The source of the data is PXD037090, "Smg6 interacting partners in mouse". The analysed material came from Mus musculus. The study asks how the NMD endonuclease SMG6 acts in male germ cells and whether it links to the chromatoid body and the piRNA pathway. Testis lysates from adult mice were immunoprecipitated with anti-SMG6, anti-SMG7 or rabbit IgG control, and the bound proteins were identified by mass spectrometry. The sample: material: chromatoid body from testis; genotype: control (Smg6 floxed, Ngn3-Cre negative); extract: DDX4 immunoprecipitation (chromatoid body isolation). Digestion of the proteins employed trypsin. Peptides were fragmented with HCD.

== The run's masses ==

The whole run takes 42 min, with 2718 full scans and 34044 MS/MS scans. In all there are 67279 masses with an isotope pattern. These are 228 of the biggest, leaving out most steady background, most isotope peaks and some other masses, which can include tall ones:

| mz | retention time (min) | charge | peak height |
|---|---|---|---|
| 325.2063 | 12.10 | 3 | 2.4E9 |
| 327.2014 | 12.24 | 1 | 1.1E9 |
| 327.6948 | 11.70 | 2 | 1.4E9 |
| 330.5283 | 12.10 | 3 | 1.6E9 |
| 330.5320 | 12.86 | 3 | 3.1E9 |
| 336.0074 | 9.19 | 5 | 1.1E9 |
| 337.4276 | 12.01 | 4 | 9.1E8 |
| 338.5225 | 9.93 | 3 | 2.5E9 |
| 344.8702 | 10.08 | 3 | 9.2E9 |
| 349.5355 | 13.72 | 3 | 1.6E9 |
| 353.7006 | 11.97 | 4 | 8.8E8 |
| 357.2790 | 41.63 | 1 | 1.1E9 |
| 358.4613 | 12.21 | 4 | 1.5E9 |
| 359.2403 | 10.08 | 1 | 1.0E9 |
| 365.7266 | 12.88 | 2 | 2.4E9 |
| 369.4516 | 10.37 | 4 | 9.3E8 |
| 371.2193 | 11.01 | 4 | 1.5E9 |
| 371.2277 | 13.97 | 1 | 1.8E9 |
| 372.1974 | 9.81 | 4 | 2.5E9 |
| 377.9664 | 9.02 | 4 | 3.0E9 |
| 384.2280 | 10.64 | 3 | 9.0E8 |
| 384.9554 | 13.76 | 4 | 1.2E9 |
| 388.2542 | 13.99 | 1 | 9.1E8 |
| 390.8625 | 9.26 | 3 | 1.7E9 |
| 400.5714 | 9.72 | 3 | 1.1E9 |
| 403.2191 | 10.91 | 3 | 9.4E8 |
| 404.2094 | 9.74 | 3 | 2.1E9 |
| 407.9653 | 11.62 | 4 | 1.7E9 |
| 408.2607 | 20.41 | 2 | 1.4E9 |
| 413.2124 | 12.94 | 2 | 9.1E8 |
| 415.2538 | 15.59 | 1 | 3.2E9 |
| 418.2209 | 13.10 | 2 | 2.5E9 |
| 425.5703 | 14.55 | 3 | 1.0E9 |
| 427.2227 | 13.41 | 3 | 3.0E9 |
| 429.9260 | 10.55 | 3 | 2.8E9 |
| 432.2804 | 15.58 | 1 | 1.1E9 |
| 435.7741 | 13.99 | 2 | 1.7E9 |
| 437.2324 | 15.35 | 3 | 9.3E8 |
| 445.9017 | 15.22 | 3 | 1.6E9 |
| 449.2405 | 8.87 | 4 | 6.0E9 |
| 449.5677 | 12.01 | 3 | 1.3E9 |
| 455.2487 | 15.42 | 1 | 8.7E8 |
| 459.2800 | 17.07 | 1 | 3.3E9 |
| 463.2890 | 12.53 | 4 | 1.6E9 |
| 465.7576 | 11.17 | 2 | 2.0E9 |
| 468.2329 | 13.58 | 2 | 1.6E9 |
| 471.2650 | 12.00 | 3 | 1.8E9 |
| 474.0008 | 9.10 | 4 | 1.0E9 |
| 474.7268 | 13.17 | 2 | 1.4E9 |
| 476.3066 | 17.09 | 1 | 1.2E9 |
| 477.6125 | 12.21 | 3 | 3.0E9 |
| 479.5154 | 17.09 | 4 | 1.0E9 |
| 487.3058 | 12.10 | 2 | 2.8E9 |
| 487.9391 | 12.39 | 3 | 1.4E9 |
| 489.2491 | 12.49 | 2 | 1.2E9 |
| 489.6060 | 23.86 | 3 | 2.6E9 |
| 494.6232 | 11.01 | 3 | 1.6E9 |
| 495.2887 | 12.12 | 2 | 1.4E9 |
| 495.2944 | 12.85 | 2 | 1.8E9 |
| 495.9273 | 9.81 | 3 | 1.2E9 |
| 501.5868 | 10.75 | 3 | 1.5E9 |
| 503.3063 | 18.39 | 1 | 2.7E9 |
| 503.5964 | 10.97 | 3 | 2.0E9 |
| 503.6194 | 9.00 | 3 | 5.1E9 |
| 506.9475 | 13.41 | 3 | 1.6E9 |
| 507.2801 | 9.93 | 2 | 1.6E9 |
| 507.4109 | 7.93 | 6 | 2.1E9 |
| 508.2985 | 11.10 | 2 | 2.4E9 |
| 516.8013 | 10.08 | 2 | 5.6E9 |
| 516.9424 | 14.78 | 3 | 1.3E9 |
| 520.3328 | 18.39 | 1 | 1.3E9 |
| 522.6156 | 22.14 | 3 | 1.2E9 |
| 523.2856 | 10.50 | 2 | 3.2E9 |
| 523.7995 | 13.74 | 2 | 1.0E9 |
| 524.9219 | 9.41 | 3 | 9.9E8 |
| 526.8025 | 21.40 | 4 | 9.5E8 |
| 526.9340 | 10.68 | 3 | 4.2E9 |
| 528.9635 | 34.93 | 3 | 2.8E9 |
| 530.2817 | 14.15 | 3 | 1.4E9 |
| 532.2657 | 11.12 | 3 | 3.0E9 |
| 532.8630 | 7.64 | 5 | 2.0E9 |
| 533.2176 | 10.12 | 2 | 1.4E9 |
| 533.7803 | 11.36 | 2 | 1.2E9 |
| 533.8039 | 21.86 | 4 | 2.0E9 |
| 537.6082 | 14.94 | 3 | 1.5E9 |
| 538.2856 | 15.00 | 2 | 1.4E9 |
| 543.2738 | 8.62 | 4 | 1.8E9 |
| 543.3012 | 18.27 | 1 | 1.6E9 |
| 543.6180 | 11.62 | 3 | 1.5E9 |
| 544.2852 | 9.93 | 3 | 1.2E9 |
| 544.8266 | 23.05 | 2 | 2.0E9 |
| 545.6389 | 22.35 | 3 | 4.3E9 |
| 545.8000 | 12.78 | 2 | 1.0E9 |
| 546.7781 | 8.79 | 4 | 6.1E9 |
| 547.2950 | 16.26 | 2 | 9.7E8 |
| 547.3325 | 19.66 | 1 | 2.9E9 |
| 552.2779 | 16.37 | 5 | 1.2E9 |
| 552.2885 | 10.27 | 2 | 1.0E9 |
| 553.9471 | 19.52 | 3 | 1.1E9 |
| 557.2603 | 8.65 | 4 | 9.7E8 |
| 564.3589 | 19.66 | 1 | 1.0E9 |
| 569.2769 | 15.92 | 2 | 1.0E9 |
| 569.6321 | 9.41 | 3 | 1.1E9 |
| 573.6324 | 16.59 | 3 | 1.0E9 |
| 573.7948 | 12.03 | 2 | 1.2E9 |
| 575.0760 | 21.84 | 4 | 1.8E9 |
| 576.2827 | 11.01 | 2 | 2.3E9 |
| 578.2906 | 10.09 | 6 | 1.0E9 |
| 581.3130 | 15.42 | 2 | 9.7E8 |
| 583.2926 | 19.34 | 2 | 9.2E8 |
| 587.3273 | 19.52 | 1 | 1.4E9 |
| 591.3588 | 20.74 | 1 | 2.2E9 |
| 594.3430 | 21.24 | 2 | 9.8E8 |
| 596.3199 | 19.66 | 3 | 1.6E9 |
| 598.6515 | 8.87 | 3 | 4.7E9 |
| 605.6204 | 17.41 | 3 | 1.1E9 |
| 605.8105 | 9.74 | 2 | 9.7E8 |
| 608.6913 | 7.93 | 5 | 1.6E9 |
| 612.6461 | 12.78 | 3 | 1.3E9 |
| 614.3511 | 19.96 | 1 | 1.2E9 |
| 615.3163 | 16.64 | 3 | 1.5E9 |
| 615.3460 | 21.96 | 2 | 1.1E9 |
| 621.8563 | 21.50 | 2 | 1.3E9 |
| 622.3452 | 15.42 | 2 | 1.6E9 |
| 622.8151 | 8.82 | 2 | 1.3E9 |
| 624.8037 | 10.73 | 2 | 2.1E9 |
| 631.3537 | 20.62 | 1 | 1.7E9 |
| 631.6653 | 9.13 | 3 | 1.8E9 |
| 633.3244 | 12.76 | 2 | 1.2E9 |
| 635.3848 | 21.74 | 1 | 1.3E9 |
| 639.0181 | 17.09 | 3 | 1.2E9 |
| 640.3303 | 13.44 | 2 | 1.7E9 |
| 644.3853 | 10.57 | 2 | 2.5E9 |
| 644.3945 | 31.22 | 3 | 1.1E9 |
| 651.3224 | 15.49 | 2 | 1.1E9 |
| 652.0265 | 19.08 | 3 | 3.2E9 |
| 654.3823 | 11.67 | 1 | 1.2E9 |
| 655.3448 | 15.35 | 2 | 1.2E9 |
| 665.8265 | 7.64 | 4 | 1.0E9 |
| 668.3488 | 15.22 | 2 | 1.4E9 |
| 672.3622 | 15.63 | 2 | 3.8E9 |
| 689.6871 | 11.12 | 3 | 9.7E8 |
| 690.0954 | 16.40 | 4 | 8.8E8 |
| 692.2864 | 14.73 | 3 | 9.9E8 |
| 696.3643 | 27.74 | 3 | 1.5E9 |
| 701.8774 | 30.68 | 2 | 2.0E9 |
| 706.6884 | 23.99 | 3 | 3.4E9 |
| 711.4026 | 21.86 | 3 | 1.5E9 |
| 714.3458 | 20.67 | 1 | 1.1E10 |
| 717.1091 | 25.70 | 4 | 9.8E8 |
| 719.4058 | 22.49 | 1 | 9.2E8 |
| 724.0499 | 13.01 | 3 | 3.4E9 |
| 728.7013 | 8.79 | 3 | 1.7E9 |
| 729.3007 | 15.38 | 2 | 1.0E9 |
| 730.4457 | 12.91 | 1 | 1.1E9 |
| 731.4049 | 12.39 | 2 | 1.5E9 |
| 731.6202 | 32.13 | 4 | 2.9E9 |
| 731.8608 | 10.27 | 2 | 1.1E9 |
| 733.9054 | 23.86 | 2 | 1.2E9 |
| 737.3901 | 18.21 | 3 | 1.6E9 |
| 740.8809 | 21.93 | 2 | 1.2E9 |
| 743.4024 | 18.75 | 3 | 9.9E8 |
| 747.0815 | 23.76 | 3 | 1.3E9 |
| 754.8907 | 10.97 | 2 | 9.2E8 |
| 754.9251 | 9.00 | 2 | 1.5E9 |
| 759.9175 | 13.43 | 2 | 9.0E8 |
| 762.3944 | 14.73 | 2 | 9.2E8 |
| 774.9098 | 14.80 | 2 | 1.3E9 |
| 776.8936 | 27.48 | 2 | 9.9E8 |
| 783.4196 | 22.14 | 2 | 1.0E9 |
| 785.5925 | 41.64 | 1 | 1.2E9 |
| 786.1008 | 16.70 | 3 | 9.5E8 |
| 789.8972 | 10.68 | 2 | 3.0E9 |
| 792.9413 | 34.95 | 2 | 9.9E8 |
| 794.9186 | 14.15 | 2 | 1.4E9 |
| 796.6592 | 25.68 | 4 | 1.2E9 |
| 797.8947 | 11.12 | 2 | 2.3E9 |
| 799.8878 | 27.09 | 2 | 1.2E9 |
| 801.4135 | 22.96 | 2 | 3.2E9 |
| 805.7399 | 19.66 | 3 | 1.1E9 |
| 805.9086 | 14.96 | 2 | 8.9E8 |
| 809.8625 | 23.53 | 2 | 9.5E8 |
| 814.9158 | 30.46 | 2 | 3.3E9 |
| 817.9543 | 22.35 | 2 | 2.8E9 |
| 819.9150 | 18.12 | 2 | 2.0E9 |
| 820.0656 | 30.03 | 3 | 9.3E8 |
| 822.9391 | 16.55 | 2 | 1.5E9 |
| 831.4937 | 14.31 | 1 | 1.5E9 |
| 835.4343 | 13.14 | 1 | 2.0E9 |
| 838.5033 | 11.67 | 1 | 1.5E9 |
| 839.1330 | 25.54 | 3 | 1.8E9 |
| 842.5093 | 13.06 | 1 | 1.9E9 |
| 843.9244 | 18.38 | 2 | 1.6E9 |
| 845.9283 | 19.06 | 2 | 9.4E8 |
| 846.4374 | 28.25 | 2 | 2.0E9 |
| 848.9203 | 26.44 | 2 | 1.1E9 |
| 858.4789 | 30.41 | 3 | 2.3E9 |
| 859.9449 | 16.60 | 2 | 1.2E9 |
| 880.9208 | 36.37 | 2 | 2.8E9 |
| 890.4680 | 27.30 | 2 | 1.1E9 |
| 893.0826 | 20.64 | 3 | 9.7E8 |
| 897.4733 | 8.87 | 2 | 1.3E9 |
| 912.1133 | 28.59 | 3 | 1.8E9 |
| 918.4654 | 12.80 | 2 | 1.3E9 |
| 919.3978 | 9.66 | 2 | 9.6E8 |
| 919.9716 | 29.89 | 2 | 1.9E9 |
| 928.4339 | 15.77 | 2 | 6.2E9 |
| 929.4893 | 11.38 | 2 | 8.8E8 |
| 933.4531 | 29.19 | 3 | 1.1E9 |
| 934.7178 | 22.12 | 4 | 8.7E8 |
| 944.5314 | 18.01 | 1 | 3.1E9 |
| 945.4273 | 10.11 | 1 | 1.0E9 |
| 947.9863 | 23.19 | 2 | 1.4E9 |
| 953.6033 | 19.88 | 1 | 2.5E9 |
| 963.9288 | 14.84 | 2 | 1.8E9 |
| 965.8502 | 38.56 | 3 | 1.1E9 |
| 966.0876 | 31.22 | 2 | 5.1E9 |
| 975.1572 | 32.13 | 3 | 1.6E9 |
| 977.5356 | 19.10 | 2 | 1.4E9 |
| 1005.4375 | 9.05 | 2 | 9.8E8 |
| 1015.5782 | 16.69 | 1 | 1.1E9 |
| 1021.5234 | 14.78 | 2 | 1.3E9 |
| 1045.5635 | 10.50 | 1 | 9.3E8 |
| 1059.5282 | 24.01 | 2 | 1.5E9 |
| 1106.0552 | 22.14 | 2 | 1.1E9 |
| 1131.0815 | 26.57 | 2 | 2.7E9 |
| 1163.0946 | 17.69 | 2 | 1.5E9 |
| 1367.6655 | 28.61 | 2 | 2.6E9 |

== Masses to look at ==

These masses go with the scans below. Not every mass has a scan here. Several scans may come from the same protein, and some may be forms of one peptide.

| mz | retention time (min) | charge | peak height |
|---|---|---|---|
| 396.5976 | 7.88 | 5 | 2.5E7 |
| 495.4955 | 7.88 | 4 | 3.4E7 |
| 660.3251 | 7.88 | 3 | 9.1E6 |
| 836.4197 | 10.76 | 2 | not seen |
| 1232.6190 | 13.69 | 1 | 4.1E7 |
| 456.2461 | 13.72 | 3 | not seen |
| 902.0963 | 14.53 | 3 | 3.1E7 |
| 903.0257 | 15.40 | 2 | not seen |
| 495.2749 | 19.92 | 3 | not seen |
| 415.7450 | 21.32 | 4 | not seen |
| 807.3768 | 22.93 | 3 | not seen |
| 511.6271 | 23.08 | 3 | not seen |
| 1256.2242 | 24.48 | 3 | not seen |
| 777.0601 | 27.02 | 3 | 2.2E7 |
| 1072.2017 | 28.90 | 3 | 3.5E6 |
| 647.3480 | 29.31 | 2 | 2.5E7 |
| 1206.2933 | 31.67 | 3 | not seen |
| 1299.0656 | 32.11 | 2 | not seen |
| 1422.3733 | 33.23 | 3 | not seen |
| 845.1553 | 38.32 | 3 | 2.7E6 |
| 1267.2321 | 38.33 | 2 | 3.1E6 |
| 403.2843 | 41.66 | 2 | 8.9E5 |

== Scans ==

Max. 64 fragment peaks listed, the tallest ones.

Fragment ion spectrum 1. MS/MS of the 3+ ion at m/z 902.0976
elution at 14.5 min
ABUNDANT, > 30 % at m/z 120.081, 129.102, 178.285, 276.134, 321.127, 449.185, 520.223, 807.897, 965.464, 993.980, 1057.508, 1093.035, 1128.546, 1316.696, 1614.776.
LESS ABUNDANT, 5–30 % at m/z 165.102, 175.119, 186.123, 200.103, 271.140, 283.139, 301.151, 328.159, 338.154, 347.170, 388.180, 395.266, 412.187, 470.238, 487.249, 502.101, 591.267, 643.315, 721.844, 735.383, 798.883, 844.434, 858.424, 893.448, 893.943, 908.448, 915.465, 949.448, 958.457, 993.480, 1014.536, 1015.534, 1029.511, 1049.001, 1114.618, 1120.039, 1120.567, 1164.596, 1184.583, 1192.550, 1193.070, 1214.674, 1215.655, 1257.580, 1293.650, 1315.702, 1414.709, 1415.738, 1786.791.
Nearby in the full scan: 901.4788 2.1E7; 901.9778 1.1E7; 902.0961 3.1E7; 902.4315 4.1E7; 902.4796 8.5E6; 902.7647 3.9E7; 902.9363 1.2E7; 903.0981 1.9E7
Ranking:
1. [Acetyl]-MFQAAGAAQATPSHEAKGSSGSSTVQR (prob. 99%)
From: LIM domain-containing protein 2 (Limd2, Q8BGB5)
Peak assignments:
120.081 → immonium F
175.119 → y1
186.123 → int KG
200.103 → int QA
271.140 → int QAA
276.134 → int FQ
283.139 → int QAT-H2O
301.151 → int QAT
321.127 → b2
328.159 → int QAAG
347.170 → int FQA
449.185 → b3
520.223 → b4
591.267 → b5
798.883 → y16-H2O++
807.897 → y16++
858.424 → y17++
893.943 → y18++
908.448 → y9
949.448 → y19-NH3++
965.464 → y10
993.480 → y20++
993.980 → y20++ iso1
1049.001 → y22-NH3++
1057.508 → y22++
1093.035 → y23++
1120.039 → y24-NH3++
1128.546 → y24++
1164.596 → y12
1192.550 → b25-H2O++
1257.580 → b13-NH3
1293.650 → y13
1614.776 → y16

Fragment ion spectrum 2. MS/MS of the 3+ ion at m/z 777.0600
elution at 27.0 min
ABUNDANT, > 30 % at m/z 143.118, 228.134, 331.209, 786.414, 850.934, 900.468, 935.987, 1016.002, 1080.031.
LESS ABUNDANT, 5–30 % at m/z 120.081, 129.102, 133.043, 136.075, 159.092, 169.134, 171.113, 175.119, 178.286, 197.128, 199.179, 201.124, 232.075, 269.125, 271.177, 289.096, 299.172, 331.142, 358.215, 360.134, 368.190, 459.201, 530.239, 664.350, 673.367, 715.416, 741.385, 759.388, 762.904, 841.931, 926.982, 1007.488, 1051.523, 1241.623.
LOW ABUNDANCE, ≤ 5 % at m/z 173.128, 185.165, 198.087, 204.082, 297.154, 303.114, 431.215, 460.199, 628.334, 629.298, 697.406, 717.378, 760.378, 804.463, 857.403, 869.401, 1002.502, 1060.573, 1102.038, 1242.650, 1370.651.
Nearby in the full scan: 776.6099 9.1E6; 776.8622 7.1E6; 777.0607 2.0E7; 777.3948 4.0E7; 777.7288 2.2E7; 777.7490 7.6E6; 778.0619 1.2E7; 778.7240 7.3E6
Ranking:
1. AVGAC[Carbamidomethyl]AVEPESMAIIDRLDGVR (prob. 99%)
From: Outer dynein arm-docking complex subunit 2 (Odad2, B2RY50)
Peak assignments:
133.043 → immonium C(cam)
143.118 → a2
171.113 → b2
175.119 → y1
204.082 → int AC[Carbamidomethyl]-CO
228.134 → b3
232.075 → int AC[Carbamidomethyl]
271.177 → a4
289.096 → int GAC[Carbamidomethyl]
299.172 → b4
303.114 → int AC[Carbamidomethyl]A
331.142 → int C[Carbamidomethyl]AV
331.209 → y3
358.215 → y6++
360.134 → int GAC[Carbamidomethyl]A
459.201 → b5
530.239 → b6
629.298 → int PESMAI
673.367 → y12++
697.406 → y6-H2O
715.416 → y6
786.414 → y14++
841.931 → y15-H2O++
850.934 → y15++
900.468 → y16++
926.982 → y17-H2O++
935.987 → y17++
1007.488 → y18-NH3++
1016.002 → y18++
1051.523 → y19++
1080.031 → y20++

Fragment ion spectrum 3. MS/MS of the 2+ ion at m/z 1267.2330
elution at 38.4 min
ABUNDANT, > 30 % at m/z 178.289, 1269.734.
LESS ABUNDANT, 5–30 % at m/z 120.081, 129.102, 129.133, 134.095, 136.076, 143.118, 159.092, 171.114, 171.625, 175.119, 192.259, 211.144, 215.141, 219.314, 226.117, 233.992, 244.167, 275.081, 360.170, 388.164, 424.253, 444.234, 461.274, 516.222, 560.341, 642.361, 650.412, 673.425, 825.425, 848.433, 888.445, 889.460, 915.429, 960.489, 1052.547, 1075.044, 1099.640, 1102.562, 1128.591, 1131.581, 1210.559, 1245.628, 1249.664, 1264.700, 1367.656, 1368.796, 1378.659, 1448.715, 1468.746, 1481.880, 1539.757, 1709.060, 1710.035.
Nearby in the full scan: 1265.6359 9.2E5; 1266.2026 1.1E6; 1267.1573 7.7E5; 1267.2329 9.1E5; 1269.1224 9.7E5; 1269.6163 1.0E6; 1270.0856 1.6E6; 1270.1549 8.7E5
Ranking:
1. C[Carbamidomethyl]GGIQPLVNLLVGINQALLVNVTK (prob. 90%)
From: Outer dynein arm-docking complex subunit 2 (Odad2, B2RY50)
Peak assignments:
129.102 → y1-H2O
275.081 → b3
360.170 → a4
388.164 → b4
424.253 → int PLVN
461.274 → y4
516.222 → b5
560.341 → y5
673.425 → y6
825.425 → b8
1052.547 → b10
1099.640 → y10
1264.700 → b12
1269.734 → y12
1368.796 → y13
1481.880 → y14
1709.060 → y16

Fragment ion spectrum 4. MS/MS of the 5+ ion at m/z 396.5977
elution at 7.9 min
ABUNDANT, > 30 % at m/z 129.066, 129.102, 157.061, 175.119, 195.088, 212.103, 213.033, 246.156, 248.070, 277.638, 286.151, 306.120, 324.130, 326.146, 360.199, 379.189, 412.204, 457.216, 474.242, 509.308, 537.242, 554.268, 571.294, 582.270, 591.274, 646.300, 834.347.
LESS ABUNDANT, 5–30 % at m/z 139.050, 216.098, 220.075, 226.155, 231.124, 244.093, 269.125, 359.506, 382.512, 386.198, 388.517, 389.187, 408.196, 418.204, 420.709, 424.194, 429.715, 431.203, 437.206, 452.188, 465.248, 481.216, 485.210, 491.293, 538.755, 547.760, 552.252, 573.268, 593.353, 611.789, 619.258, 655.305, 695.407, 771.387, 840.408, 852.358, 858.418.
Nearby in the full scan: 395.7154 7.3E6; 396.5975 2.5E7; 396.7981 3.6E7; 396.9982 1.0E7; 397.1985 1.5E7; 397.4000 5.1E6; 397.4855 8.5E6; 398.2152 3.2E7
Ranking:
1. GAEGHPGERPPHSVPNNAR (prob. 99%)
From: N-alpha-acetyltransferase 30 (Naa30, Q8CES0)
Peak assignments:
129.066 → b2
175.119 → y1
246.156 → y2
277.638 → y5-NH3++
286.151 → y5++
306.120 → int EGH-H2O
324.130 → int EGH
326.146 → int PNN
360.199 → y3
408.196 → b12+++
424.194 → a5
437.206 → b13+++
452.188 → b5
457.216 → y4-NH3
474.242 → y4
554.268 → y5-NH3
571.294 → y5
611.789 → b12++
646.300 → b13-H2O++
655.305 → b13++

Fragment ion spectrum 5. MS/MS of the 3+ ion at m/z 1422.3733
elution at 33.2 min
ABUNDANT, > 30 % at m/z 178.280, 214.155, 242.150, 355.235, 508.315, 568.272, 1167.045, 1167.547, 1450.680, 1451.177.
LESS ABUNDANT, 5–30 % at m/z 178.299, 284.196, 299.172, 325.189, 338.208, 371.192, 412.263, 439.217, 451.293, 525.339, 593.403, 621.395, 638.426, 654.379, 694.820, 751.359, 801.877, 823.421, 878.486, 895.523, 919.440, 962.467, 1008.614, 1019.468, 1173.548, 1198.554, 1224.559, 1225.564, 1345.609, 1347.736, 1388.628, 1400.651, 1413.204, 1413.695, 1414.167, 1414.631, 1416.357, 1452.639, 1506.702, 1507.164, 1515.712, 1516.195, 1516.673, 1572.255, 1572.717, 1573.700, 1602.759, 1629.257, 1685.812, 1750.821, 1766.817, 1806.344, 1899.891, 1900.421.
Ranking:
1. QILLGIQELLNEPNIQ[Deamidated]DPAQAEAYTIYC[Carbamidomethyl]QNRVEYEK (prob. 50%)
2. QILLGIQELLNEPN[Deamidated]IQDPAQAEAYTIYC[Carbamidomethyl]QNRVEYEK (prob. 20%)
3. QILLGIQELLN[Deamidated]EPNIQDPAQAEAYTIYC[Carbamidomethyl]QNRVEYEK (prob. 15%)
From: SUMO-conjugating enzyme UBC9 (Ube2i, P63280)
Peak assignments (top candidate):
214.155 → a2
242.150 → b2
284.196 → int LLG
299.172 → int GIQ
325.189 → int PNI
338.208 → b3-NH3
355.235 → b3
371.192 → int IQE
439.217 → y3
451.293 → b4-NH3
508.315 → b5-NH3
525.339 → b5
568.272 → int PAQAEA
621.395 → b6-NH3
638.426 → b6
694.820 → y10++
751.359 → y11++
801.877 → y12++
823.421 → y6
878.486 → b8-NH3
895.523 → b8
1008.614 → b9
1167.045 → y19++
1167.547 → y19++ iso1
1224.559 → y20++
1225.564 → y9
1345.609 → y22++
1347.736 → b12-NH3
1388.628 → y10
1416.357 → p-H2O+++
1451.177 → y24++
1506.702 → y25-H2O++
1507.164 → y25-NH3++
1515.712 → y25++
1572.717 → y26++
1602.759 → y12
1629.257 → y27++
1685.812 → y28++

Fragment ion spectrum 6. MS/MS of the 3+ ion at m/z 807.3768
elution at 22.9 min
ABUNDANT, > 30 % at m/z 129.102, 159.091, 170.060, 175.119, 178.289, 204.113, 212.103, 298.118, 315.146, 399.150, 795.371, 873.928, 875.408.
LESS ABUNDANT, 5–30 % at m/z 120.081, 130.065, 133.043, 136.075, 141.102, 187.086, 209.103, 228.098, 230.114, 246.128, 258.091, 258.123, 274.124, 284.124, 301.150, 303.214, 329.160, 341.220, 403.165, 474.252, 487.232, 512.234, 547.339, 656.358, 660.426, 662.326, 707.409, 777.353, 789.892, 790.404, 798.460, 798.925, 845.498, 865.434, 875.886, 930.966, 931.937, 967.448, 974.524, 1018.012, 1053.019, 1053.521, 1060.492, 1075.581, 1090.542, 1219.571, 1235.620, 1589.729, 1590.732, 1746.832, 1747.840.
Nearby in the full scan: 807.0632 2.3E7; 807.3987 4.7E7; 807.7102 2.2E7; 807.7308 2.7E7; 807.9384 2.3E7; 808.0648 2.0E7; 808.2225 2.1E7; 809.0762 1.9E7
Ranking:
1. ASAAWALC[Carbamidomethyl]PC[Carbamidomethyl]IENAKDAGEMVR (prob. 90%)
From: Outer dynein arm-docking complex subunit 2 (Odad2, B2RY50)
Peak assignments:
133.043 → immonium C(cam)
159.091 → immonium W
175.119 → y1
212.103 → b3-H2O
230.114 → b3
301.150 → b4
329.160 → int AAW
403.165 → int C[Carbamidomethyl]IE
487.232 → b5
662.326 → y6
777.353 → y7
795.371 → y14++
931.937 → y16++
967.448 → y17++
1060.492 → y18++
1090.542 → y10
1219.571 → y11
1589.729 → y14
1590.732 → y14 iso1
Looks chimeric with: WQASSLPADDLC[Carbamidomethyl]TENAIMLKR (3+), giving y2 303.214, b2 315.146, y4 547.339, y5 660.426, y7 845.498, y10 1235.620

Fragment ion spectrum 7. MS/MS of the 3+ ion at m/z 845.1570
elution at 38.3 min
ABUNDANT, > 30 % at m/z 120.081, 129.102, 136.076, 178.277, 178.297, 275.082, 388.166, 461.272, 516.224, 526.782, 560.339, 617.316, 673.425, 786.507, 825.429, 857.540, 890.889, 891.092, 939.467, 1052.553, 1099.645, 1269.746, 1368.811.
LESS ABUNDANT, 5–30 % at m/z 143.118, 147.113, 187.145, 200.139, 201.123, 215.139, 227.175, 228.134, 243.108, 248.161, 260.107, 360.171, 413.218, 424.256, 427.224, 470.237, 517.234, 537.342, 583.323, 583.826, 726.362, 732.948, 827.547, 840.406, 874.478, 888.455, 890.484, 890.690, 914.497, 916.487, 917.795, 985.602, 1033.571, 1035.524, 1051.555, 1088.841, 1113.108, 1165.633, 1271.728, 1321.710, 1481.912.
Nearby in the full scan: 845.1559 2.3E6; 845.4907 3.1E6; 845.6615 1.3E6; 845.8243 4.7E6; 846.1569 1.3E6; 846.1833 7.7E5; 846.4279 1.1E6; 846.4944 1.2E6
The same neutral mass as scan 3, at another charge and at about the same time. The peaks in common include that scan's b8, b10, y4, y5, y6, y10, y12 and y13.
Ranking:
1. C[Carbamidomethyl]GGIQPLVNLLVGINQALLVNVTK (prob. 99%)
From: Outer dynein arm-docking complex subunit 2 (Odad2, B2RY50)
Peak assignments:
129.102 → y1-H2O
147.113 → y1
200.139 → int NL-CO
201.123 → int VT
227.175 → int LL
228.134 → int NL
243.108 → int NQ
248.161 → y2
275.082 → b3
360.171 → a4
388.166 → b4
424.256 → int PLVN
461.272 → y4
516.224 → b5
537.342 → int PLVNL
560.339 → y5
673.425 → y6
726.362 → b7
732.948 → y14-NH3++
786.507 → y7
825.429 → b8
857.540 → y8
939.467 → b9
985.602 → y9
1035.524 → b10-NH3
1052.553 → b10
1099.645 → y10
1165.633 → b11
1269.746 → y12
1321.710 → b13
1368.811 → y13
1481.912 → y14

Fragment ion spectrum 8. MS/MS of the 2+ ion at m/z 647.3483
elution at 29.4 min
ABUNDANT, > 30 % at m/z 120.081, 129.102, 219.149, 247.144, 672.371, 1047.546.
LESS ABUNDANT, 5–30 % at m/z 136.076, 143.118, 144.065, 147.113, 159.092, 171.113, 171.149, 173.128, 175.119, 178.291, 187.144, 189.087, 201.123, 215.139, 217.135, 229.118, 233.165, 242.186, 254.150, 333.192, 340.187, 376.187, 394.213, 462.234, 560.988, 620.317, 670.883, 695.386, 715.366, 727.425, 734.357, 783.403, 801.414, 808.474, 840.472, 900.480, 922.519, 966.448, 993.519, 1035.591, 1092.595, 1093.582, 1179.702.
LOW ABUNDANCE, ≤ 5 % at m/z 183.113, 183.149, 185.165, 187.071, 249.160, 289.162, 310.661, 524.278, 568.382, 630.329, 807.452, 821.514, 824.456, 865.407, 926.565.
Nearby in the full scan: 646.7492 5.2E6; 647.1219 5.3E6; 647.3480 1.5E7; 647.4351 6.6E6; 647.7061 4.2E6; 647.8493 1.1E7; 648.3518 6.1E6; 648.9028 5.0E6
Ranking:
1. FVFVEPLEWK (prob. 99%)
From: Outer dynein arm-docking complex subunit 2 (Odad2, B2RY50)
Peak assignments:
120.081 → immonium F
129.102 → y1-H2O
147.113 → y1
159.092 → immonium W
201.123 → int VE-CO
219.149 → a2
229.118 → int VE
247.144 → b2
333.192 → y2
340.187 → int EPL
376.187 → int FVE
394.213 → b3
462.234 → y3
524.278 → y8++
672.371 → y5
783.403 → y6-H2O
801.414 → y6
900.480 → y7
1047.546 → y8

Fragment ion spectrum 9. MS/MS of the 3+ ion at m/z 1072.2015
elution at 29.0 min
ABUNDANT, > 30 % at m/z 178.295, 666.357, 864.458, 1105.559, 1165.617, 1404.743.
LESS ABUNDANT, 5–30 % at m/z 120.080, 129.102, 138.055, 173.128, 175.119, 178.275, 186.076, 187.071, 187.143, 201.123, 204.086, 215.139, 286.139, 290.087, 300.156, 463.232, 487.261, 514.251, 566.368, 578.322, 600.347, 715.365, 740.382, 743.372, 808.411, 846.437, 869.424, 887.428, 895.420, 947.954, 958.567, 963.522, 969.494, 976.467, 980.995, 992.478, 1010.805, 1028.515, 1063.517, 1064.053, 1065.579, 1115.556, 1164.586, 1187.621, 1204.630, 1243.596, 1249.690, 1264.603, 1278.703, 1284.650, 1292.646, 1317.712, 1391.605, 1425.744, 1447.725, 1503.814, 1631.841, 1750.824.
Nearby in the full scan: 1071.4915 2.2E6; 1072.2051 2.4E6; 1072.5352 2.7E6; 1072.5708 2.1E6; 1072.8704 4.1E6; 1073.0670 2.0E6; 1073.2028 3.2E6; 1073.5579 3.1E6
Ranking:
1. EGLLSMANAGPNTNGSQFFITTVPTPHLDGK (prob. 90%)
From: Peptidyl-prolyl cis-trans isomerase D (Ppid, Q9CR16)
Peak assignments:
120.080 → immonium F
129.102 → y1-H2O
187.071 → b2
286.139 → int LDG
300.156 → b3
463.232 → int PHLD
666.357 → y6
846.437 → y8-H2O
864.458 → y8
869.424 → b9-H2O
887.428 → b9
963.522 → y9
1164.586 → y22++
1165.617 → y11
1278.703 → y12
1292.646 → y25++

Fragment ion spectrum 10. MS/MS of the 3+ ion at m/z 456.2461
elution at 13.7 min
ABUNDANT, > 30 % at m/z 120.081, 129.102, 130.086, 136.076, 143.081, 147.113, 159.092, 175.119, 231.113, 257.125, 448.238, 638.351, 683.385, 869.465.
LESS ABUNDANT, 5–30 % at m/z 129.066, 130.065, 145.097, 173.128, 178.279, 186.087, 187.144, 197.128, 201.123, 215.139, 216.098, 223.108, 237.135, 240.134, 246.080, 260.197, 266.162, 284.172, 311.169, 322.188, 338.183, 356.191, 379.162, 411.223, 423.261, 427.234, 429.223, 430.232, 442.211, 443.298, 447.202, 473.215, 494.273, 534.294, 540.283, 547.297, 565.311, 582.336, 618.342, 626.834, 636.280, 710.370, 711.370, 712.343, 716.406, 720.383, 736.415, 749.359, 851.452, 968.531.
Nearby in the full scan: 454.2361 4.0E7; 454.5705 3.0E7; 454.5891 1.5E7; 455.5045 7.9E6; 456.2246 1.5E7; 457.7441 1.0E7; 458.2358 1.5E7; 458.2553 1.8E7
Ranking:
1. AAAGQVWTANLHK (prob. 99%)
From: Coiled-coil domain-containing protein 54 (Ccdc54, Q9DAL3)
Peak assignments:
129.102 → y1-H2O
130.086 → y1-NH3
143.081 → b2
147.113 → y1
159.092 → immonium W
257.125 → int AGQ
266.162 → y2-H2O
284.172 → y2
356.191 → int AGQV
473.215 → int WTAN
494.273 → y4-NH3
540.283 → y9-NH3++
565.311 → y5-NH3
582.336 → y5
683.385 → y6
851.452 → y7-H2O
869.465 → y7
968.531 → y8

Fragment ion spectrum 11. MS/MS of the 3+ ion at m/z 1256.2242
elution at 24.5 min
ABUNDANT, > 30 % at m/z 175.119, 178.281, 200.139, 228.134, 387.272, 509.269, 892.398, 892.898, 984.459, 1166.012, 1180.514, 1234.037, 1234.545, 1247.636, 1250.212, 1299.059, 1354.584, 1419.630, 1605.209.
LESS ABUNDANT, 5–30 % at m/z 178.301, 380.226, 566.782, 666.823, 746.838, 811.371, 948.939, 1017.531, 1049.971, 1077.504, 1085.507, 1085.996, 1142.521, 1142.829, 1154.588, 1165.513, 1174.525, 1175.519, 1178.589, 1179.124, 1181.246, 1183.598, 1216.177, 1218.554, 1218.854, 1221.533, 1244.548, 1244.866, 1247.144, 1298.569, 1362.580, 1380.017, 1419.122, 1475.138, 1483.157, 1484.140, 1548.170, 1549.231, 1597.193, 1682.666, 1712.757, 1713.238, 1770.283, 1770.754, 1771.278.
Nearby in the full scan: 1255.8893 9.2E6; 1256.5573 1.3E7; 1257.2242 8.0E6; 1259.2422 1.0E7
Ranking:
1. NLNSENEQLQEHC[Carbamidomethyl]AMAIYQC[Carbamidomethyl]AEDEETRDLVR via the M+1 peak (prob. 70%)
2. NLNSEN[Deamidated]EQLQEHC[Carbamidomethyl]AMAIYQC[Carbamidomethyl]AEDEETRDLVR (prob. 20%)
From: Outer dynein arm-docking complex subunit 2 (Odad2, B2RY50)
Peak assignments (top candidate):
175.119 → y1
200.139 → a2
228.134 → b2
380.226 → y6++
387.272 → y3
509.269 → y8++
566.782 → y9++
666.823 → y11++
746.838 → y12++
892.398 → y14++
892.898 → y14++ iso1
948.939 → y15++
984.459 → y16++
1017.531 → y8
1049.971 → y17++
1085.507 → y18++
1165.513 → y19++
1166.012 → y19++ iso1
1234.037 → y20++
1234.545 → y20++ iso1
1250.212 → p-NH3+++
1298.569 → y21++
1299.059 → y21++ iso1
1362.580 → y22++
1419.122 → y23++
1419.630 → y23++ iso1
1483.157 → y24++
1712.757 → y28++

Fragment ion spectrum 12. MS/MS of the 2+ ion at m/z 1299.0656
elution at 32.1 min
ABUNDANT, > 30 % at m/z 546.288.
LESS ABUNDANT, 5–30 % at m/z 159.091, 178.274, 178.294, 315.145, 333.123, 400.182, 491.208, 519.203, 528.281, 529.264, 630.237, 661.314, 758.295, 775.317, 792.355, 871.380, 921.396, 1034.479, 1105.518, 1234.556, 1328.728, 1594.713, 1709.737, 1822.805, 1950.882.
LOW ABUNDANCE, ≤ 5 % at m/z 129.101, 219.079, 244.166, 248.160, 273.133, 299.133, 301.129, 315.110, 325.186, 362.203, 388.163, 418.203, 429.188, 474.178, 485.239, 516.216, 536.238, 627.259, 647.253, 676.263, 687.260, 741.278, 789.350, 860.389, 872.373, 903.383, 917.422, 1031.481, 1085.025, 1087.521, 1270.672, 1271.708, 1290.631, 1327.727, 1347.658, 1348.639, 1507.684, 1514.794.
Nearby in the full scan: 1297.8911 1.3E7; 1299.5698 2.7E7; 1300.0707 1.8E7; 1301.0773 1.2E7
Ranking:
1. MSNWQGAIDSC[Carbamidomethyl]LEALEMDPSNTK (prob. 99%)
From: Peptidyl-prolyl cis-trans isomerase D (Ppid, Q9CR16)
Peak assignments:
129.101 → y1-H2O
159.091 → immonium W
219.079 → b2
248.160 → y2
273.133 → int NW-CO
299.133 → int PSN
301.129 → int NW
315.110 → b3-H2O
315.145 → int WQ
333.123 → b3
362.203 → y3
388.163 → int SNW
400.182 → int PSNT
429.188 → int NWQ
491.208 → a4
516.216 → int SNWQ
519.203 → b4
528.281 → y5-H2O
529.264 → y5-NH3
546.288 → y5
630.237 → b5-NH3
647.253 → b5
661.314 → y6
687.260 → b6-NH3
758.295 → b7-NH3
775.317 → b7
789.350 → y14-NH3++
792.355 → y7
871.380 → b8-NH3
903.383 → y8-H2O
921.396 → y8
1034.479 → y9
1087.521 → y10-H2O
1105.518 → y10
1234.556 → y11
1347.658 → y12
1507.684 → y13
1594.713 → y14
1709.737 → y15
1822.805 → y16
1950.882 → y18

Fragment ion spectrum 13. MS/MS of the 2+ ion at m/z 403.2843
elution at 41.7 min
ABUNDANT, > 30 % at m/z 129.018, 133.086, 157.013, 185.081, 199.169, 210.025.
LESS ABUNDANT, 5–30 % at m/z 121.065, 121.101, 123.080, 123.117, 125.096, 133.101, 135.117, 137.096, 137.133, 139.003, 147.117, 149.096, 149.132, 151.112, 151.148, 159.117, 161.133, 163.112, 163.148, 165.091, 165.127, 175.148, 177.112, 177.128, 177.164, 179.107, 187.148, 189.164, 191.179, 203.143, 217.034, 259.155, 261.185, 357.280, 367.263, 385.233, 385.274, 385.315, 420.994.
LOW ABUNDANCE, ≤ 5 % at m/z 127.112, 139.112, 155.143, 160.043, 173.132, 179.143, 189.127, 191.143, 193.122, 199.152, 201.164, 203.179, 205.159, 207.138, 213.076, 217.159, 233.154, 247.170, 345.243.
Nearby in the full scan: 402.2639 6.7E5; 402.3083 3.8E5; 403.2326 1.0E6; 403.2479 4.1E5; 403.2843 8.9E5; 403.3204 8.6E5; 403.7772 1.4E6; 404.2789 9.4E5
Ranking: unassigned

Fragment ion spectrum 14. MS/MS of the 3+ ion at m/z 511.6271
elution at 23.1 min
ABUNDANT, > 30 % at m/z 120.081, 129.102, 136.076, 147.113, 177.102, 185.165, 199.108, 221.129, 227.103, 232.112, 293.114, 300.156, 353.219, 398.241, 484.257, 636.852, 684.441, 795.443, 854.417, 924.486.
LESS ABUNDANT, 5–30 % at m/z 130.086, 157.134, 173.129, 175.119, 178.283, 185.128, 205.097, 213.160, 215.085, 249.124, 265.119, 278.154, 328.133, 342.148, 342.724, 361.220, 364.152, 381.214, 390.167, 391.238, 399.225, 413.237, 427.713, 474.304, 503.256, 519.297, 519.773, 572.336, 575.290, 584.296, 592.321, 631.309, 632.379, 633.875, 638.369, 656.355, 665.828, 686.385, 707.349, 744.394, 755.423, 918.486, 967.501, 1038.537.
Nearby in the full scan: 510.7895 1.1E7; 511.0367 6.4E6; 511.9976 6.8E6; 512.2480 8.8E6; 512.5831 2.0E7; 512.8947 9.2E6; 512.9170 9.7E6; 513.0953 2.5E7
Ranking:
1. TFEEKLTPLLSVR (prob. 90%)
From: Serrate RNA effector molecule homolog (Srrt, Q99MR6)
Peak assignments:
120.081 → immonium F
175.119 → y1
221.129 → a2
249.124 → b2
342.724 → y6++
361.220 → y3
474.304 → y4
633.875 → y11-H2O++
684.441 → y6
Looks chimeric with: GFYEALFDGHPPGK (3+), giving y1 147.113, b2 205.097, y4 398.241, y6 592.321, y7 707.349, y8 854.417, y9 967.501, y10 1038.537

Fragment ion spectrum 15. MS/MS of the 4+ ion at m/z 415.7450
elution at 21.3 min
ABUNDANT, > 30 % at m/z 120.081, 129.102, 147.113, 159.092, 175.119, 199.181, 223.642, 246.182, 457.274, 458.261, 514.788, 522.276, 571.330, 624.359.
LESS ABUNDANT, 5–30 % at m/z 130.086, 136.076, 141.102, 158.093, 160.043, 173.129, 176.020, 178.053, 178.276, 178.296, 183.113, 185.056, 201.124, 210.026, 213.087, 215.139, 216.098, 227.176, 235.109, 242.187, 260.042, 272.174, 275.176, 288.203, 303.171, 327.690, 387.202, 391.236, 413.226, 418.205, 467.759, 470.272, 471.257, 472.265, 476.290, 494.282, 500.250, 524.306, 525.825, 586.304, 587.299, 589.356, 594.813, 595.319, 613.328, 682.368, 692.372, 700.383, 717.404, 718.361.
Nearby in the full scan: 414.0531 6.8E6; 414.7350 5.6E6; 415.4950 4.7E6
Ranking:
1. LLWSLLKNPHPDVK (prob. 99%)
From: Outer dynein arm-docking complex subunit 2 (Odad2, B2RY50)
Peak assignments:
129.102 → y1-H2O
130.086 → y1-NH3
147.113 → y1
159.092 → immonium W
199.181 → a2
227.176 → b2
246.182 → y2
387.202 → int LWS
458.261 → y4
467.759 → y8++
472.265 → b12+++
476.290 → b8-NH3++
524.306 → y9++
595.319 → y5
624.359 → y11++
692.372 → y6
717.404 → y12++

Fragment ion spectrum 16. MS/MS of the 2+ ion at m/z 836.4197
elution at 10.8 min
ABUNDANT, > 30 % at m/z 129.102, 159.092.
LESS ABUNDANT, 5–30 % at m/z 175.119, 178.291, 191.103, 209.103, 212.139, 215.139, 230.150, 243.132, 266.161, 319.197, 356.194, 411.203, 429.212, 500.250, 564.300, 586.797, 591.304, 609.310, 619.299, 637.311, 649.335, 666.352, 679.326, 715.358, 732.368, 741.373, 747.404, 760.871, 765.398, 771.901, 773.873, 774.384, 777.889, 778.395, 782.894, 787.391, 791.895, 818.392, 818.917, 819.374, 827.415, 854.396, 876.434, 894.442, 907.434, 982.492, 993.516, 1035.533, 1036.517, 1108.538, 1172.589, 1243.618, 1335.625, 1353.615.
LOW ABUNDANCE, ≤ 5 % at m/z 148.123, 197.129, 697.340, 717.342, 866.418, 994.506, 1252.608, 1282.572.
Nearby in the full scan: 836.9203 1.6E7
Ranking:
1. ELWAHKEVDSGTKTA (prob. 99%)
From: LIM domain-containing protein 2 (Limd2, Q8BGB5)
Peak assignments:
159.092 → immonium W
191.103 → y2
209.103 → int AH
212.139 → int TK-H2O
215.139 → a2
230.150 → int TK
243.132 → b2
266.161 → int HK
319.197 → y3
411.203 → b3-H2O
429.212 → b3
500.250 → b4
564.300 → y6
586.797 → y11++
609.310 → a5
619.299 → b5-H2O
637.311 → b5
679.326 → y7
715.358 → y13++
732.368 → b13-H2O++
741.373 → b13++
765.398 → b6
771.901 → y14++
778.395 → y8
782.894 → b14-H2O++
791.895 → b14++
827.415 → p-H2O++
876.434 → b7-H2O
894.442 → b7
907.434 → y9
993.516 → b8
1035.533 → y10
1108.538 → b9
1172.589 → y11
1243.618 → y12
1252.608 → b11
1335.625 → b12-H2O

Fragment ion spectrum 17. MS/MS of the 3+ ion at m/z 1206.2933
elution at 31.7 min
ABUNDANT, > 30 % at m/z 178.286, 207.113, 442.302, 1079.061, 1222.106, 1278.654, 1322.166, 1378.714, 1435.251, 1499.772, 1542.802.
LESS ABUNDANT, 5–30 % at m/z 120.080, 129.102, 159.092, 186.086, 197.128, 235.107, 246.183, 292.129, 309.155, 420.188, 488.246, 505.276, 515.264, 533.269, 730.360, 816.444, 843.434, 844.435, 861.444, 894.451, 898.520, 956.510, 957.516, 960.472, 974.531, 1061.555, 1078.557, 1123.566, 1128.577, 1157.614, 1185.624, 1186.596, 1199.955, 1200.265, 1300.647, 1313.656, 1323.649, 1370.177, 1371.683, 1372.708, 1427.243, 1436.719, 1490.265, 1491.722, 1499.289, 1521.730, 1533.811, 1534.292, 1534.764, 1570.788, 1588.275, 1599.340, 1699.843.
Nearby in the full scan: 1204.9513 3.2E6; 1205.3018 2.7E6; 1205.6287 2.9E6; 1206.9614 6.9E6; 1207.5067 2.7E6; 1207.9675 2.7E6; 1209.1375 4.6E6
Ranking:
1. SFGQLSQLLSIATDSKLQEAQAC[Carbamidomethyl]IEANRDPVVK (prob. 99%)
From: Outer dynein arm-docking complex subunit 2 (Odad2, B2RY50)
Peak assignments:
120.080 → immonium F
129.102 → y1-H2O
186.086 → int GQ
197.128 → int PV
207.113 → a2
235.107 → b2
246.183 → y2
292.129 → b3
420.188 → b4
442.302 → y4
505.276 → y9-H2O++
515.264 → b5-H2O
533.269 → b5
730.360 → b7-H2O
843.434 → b8-H2O
844.435 → b8-NH3
861.444 → b8
898.520 → y8
956.510 → b9-H2O
957.516 → b9-NH3
974.531 → b9
1061.555 → b10
1078.557 → y19++
1079.061 → y19++ iso1
1123.566 → b21++
1157.614 → b11-NH3
1186.596 → y21++
1222.106 → y22++
1278.654 → y23++
1300.647 → y11
1313.656 → y24-NH3++
1322.166 → y24++
1370.177 → y25-NH3++
1371.683 → y12
1378.714 → y25++
1435.251 → y26++
1490.265 → y27-H2O++
1499.289 → y27++
1499.772 → y13
1533.811 → y28-H2O++
1534.292 → y28-NH3++
1542.802 → y28++
1570.788 → y14
1588.275 → b29++
1599.340 → y29++
1699.843 → y15

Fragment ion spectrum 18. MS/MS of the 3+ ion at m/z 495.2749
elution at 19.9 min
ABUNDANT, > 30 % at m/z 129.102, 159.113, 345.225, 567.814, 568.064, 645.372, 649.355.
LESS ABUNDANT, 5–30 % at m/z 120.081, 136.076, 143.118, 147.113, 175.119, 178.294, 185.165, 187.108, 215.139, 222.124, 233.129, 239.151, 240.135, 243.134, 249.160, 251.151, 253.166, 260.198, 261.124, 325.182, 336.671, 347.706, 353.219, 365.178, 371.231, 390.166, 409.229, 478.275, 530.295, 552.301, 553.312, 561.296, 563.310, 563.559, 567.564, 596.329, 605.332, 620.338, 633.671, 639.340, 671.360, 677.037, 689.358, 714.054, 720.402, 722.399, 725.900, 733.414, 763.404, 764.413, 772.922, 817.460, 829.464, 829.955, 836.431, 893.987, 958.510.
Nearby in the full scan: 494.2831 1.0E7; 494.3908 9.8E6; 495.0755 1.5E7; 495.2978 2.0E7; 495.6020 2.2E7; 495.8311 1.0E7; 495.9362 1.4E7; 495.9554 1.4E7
Ranking:
1. ISTGELGRRPGQGR (prob. 45%)
From: Spermatogenesis- and oogenesis-specific basic helix-loop-helix-containing protein 2 (Sohlh2, Q9D489), if the peptide is right
Peak assignments:
175.119 → y1
563.310 → y10++
Looks chimeric with: AVLHGPFNPYELK (3+), giving y1 147.113, y2 260.198, b5 478.275, y4 552.301, y5 649.355, b7 722.399

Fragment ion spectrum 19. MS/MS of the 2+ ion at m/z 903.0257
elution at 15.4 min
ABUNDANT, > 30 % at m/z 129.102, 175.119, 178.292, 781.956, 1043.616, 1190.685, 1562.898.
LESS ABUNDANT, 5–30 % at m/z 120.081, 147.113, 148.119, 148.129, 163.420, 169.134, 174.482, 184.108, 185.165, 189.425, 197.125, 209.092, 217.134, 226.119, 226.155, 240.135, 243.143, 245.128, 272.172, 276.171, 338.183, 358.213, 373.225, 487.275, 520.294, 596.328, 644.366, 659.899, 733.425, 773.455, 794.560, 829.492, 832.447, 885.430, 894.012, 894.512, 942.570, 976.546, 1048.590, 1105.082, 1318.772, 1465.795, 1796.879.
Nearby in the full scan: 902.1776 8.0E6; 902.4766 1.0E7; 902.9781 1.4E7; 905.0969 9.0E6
Ranking:
1. NKPFKFTLGKQEVIR (prob. 99%)
From: Peptidyl-prolyl cis-trans isomerase FKBP1A (Fkbp1a, P26883)
Peak assignments:
120.081 → immonium F
175.119 → y1
217.134 → int PF-CO
226.119 → b2-NH3
226.155 → int KP
243.143 → b2
245.128 → int PF
276.171 → int FK
373.225 → int KPF
487.275 → b4
520.294 → int PFKF
644.366 → y5
659.899 → y11++
733.425 → y12++
773.455 → y13-NH3++
781.956 → y13++
829.492 → y7
894.012 → p-H2O++
894.512 → p-NH3++
942.570 → y8
976.546 → b8
1043.616 → y9
1190.685 → y10
1318.772 → y11
1562.898 → y13

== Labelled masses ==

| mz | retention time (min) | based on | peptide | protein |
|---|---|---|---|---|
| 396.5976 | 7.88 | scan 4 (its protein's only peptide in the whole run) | GAEGHPGERPPHSVPNNAR | Naa30 (rests on one peptide) |
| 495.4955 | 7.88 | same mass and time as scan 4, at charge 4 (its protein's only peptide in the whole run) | GAEGHPGERPPHSVPNNAR | Naa30 (rests on one peptide) |
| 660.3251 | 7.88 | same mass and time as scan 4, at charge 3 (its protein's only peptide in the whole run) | GAEGHPGERPPHSVPNNAR | Naa30 (rests on one peptide) |
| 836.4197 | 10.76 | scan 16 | ELWAHKEVDSGTKTA | Limd2 |
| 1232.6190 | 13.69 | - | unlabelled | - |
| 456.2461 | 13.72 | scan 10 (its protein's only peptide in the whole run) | AAAGQVWTANLHK | Ccdc54 (rests on one peptide) |
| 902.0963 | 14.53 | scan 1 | [Acetyl]-MFQAAGAAQATPSHEAKGSSGSSTVQR | Limd2 |
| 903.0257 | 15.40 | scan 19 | NKPFKFTLGKQEVIR | Fkbp1a |
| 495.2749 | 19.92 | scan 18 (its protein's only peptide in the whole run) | ISTGELGRRPGQGR (only a guess) | Sohlh2, if the peptide is right (rests on one peptide) |
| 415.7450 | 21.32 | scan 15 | LLWSLLKNPHPDVK | Odad2 |
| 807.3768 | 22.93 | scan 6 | ASAAWALC[Carbamidomethyl]PC[Carbamidomethyl]IENAKDAGEMVR | Odad2 |
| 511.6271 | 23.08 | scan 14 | TFEEKLTPLLSVR | Srrt |
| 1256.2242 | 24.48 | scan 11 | NLNSENEQLQEHC[Carbamidomethyl]AMAIYQC[Carbamidomethyl]AEDEETRDLVR via the M+1 peak (uncertain) | Odad2 |
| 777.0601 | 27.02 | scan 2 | AVGAC[Carbamidomethyl]AVEPESMAIIDRLDGVR | Odad2 |
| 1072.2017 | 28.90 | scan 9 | EGLLSMANAGPNTNGSQFFITTVPTPHLDGK | Ppid |
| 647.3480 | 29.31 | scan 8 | FVFVEPLEWK | Odad2 |
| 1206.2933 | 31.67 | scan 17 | SFGQLSQLLSIATDSKLQEAQAC[Carbamidomethyl]IEANRDPVVK | Odad2 |
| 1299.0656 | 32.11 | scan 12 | MSNWQGAIDSC[Carbamidomethyl]LEALEMDPSNTK | Ppid |
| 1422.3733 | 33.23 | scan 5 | QILLGIQELLNEPNIQ[Deamidated]DPAQAEAYTIYC[Carbamidomethyl]QNRVEYEK (site uncertain) | Ube2i |
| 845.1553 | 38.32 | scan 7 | C[Carbamidomethyl]GGIQPLVNLLVGINQALLVNVTK | Odad2 |
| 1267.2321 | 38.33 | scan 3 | C[Carbamidomethyl]GGIQPLVNLLVGINQALLVNVTK | Odad2 |
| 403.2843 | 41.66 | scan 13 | unlabelled | - |

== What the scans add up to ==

- Scans 1 and 16: 2 peptides of LIM domain-containing protein 2 (Limd2, Q8BGB5). These scans cover residues 1-27 and 114-128 of its 128 residues.
- Scans 2, 3, 6, 7, 8, 11, 15 and 17: 7 peptides of Outer dynein arm-docking complex subunit 2 (Odad2, B2RY50). These scans cover residues 51-60, 103-135, 674-704 and 789-870 of its 1037 residues.
- Scans 9 and 12: 2 peptides of Peptidyl-prolyl cis-trans isomerase D (Ppid, Q9CR16). These scans cover residues 115-145 and 286-308 of its 370 residues.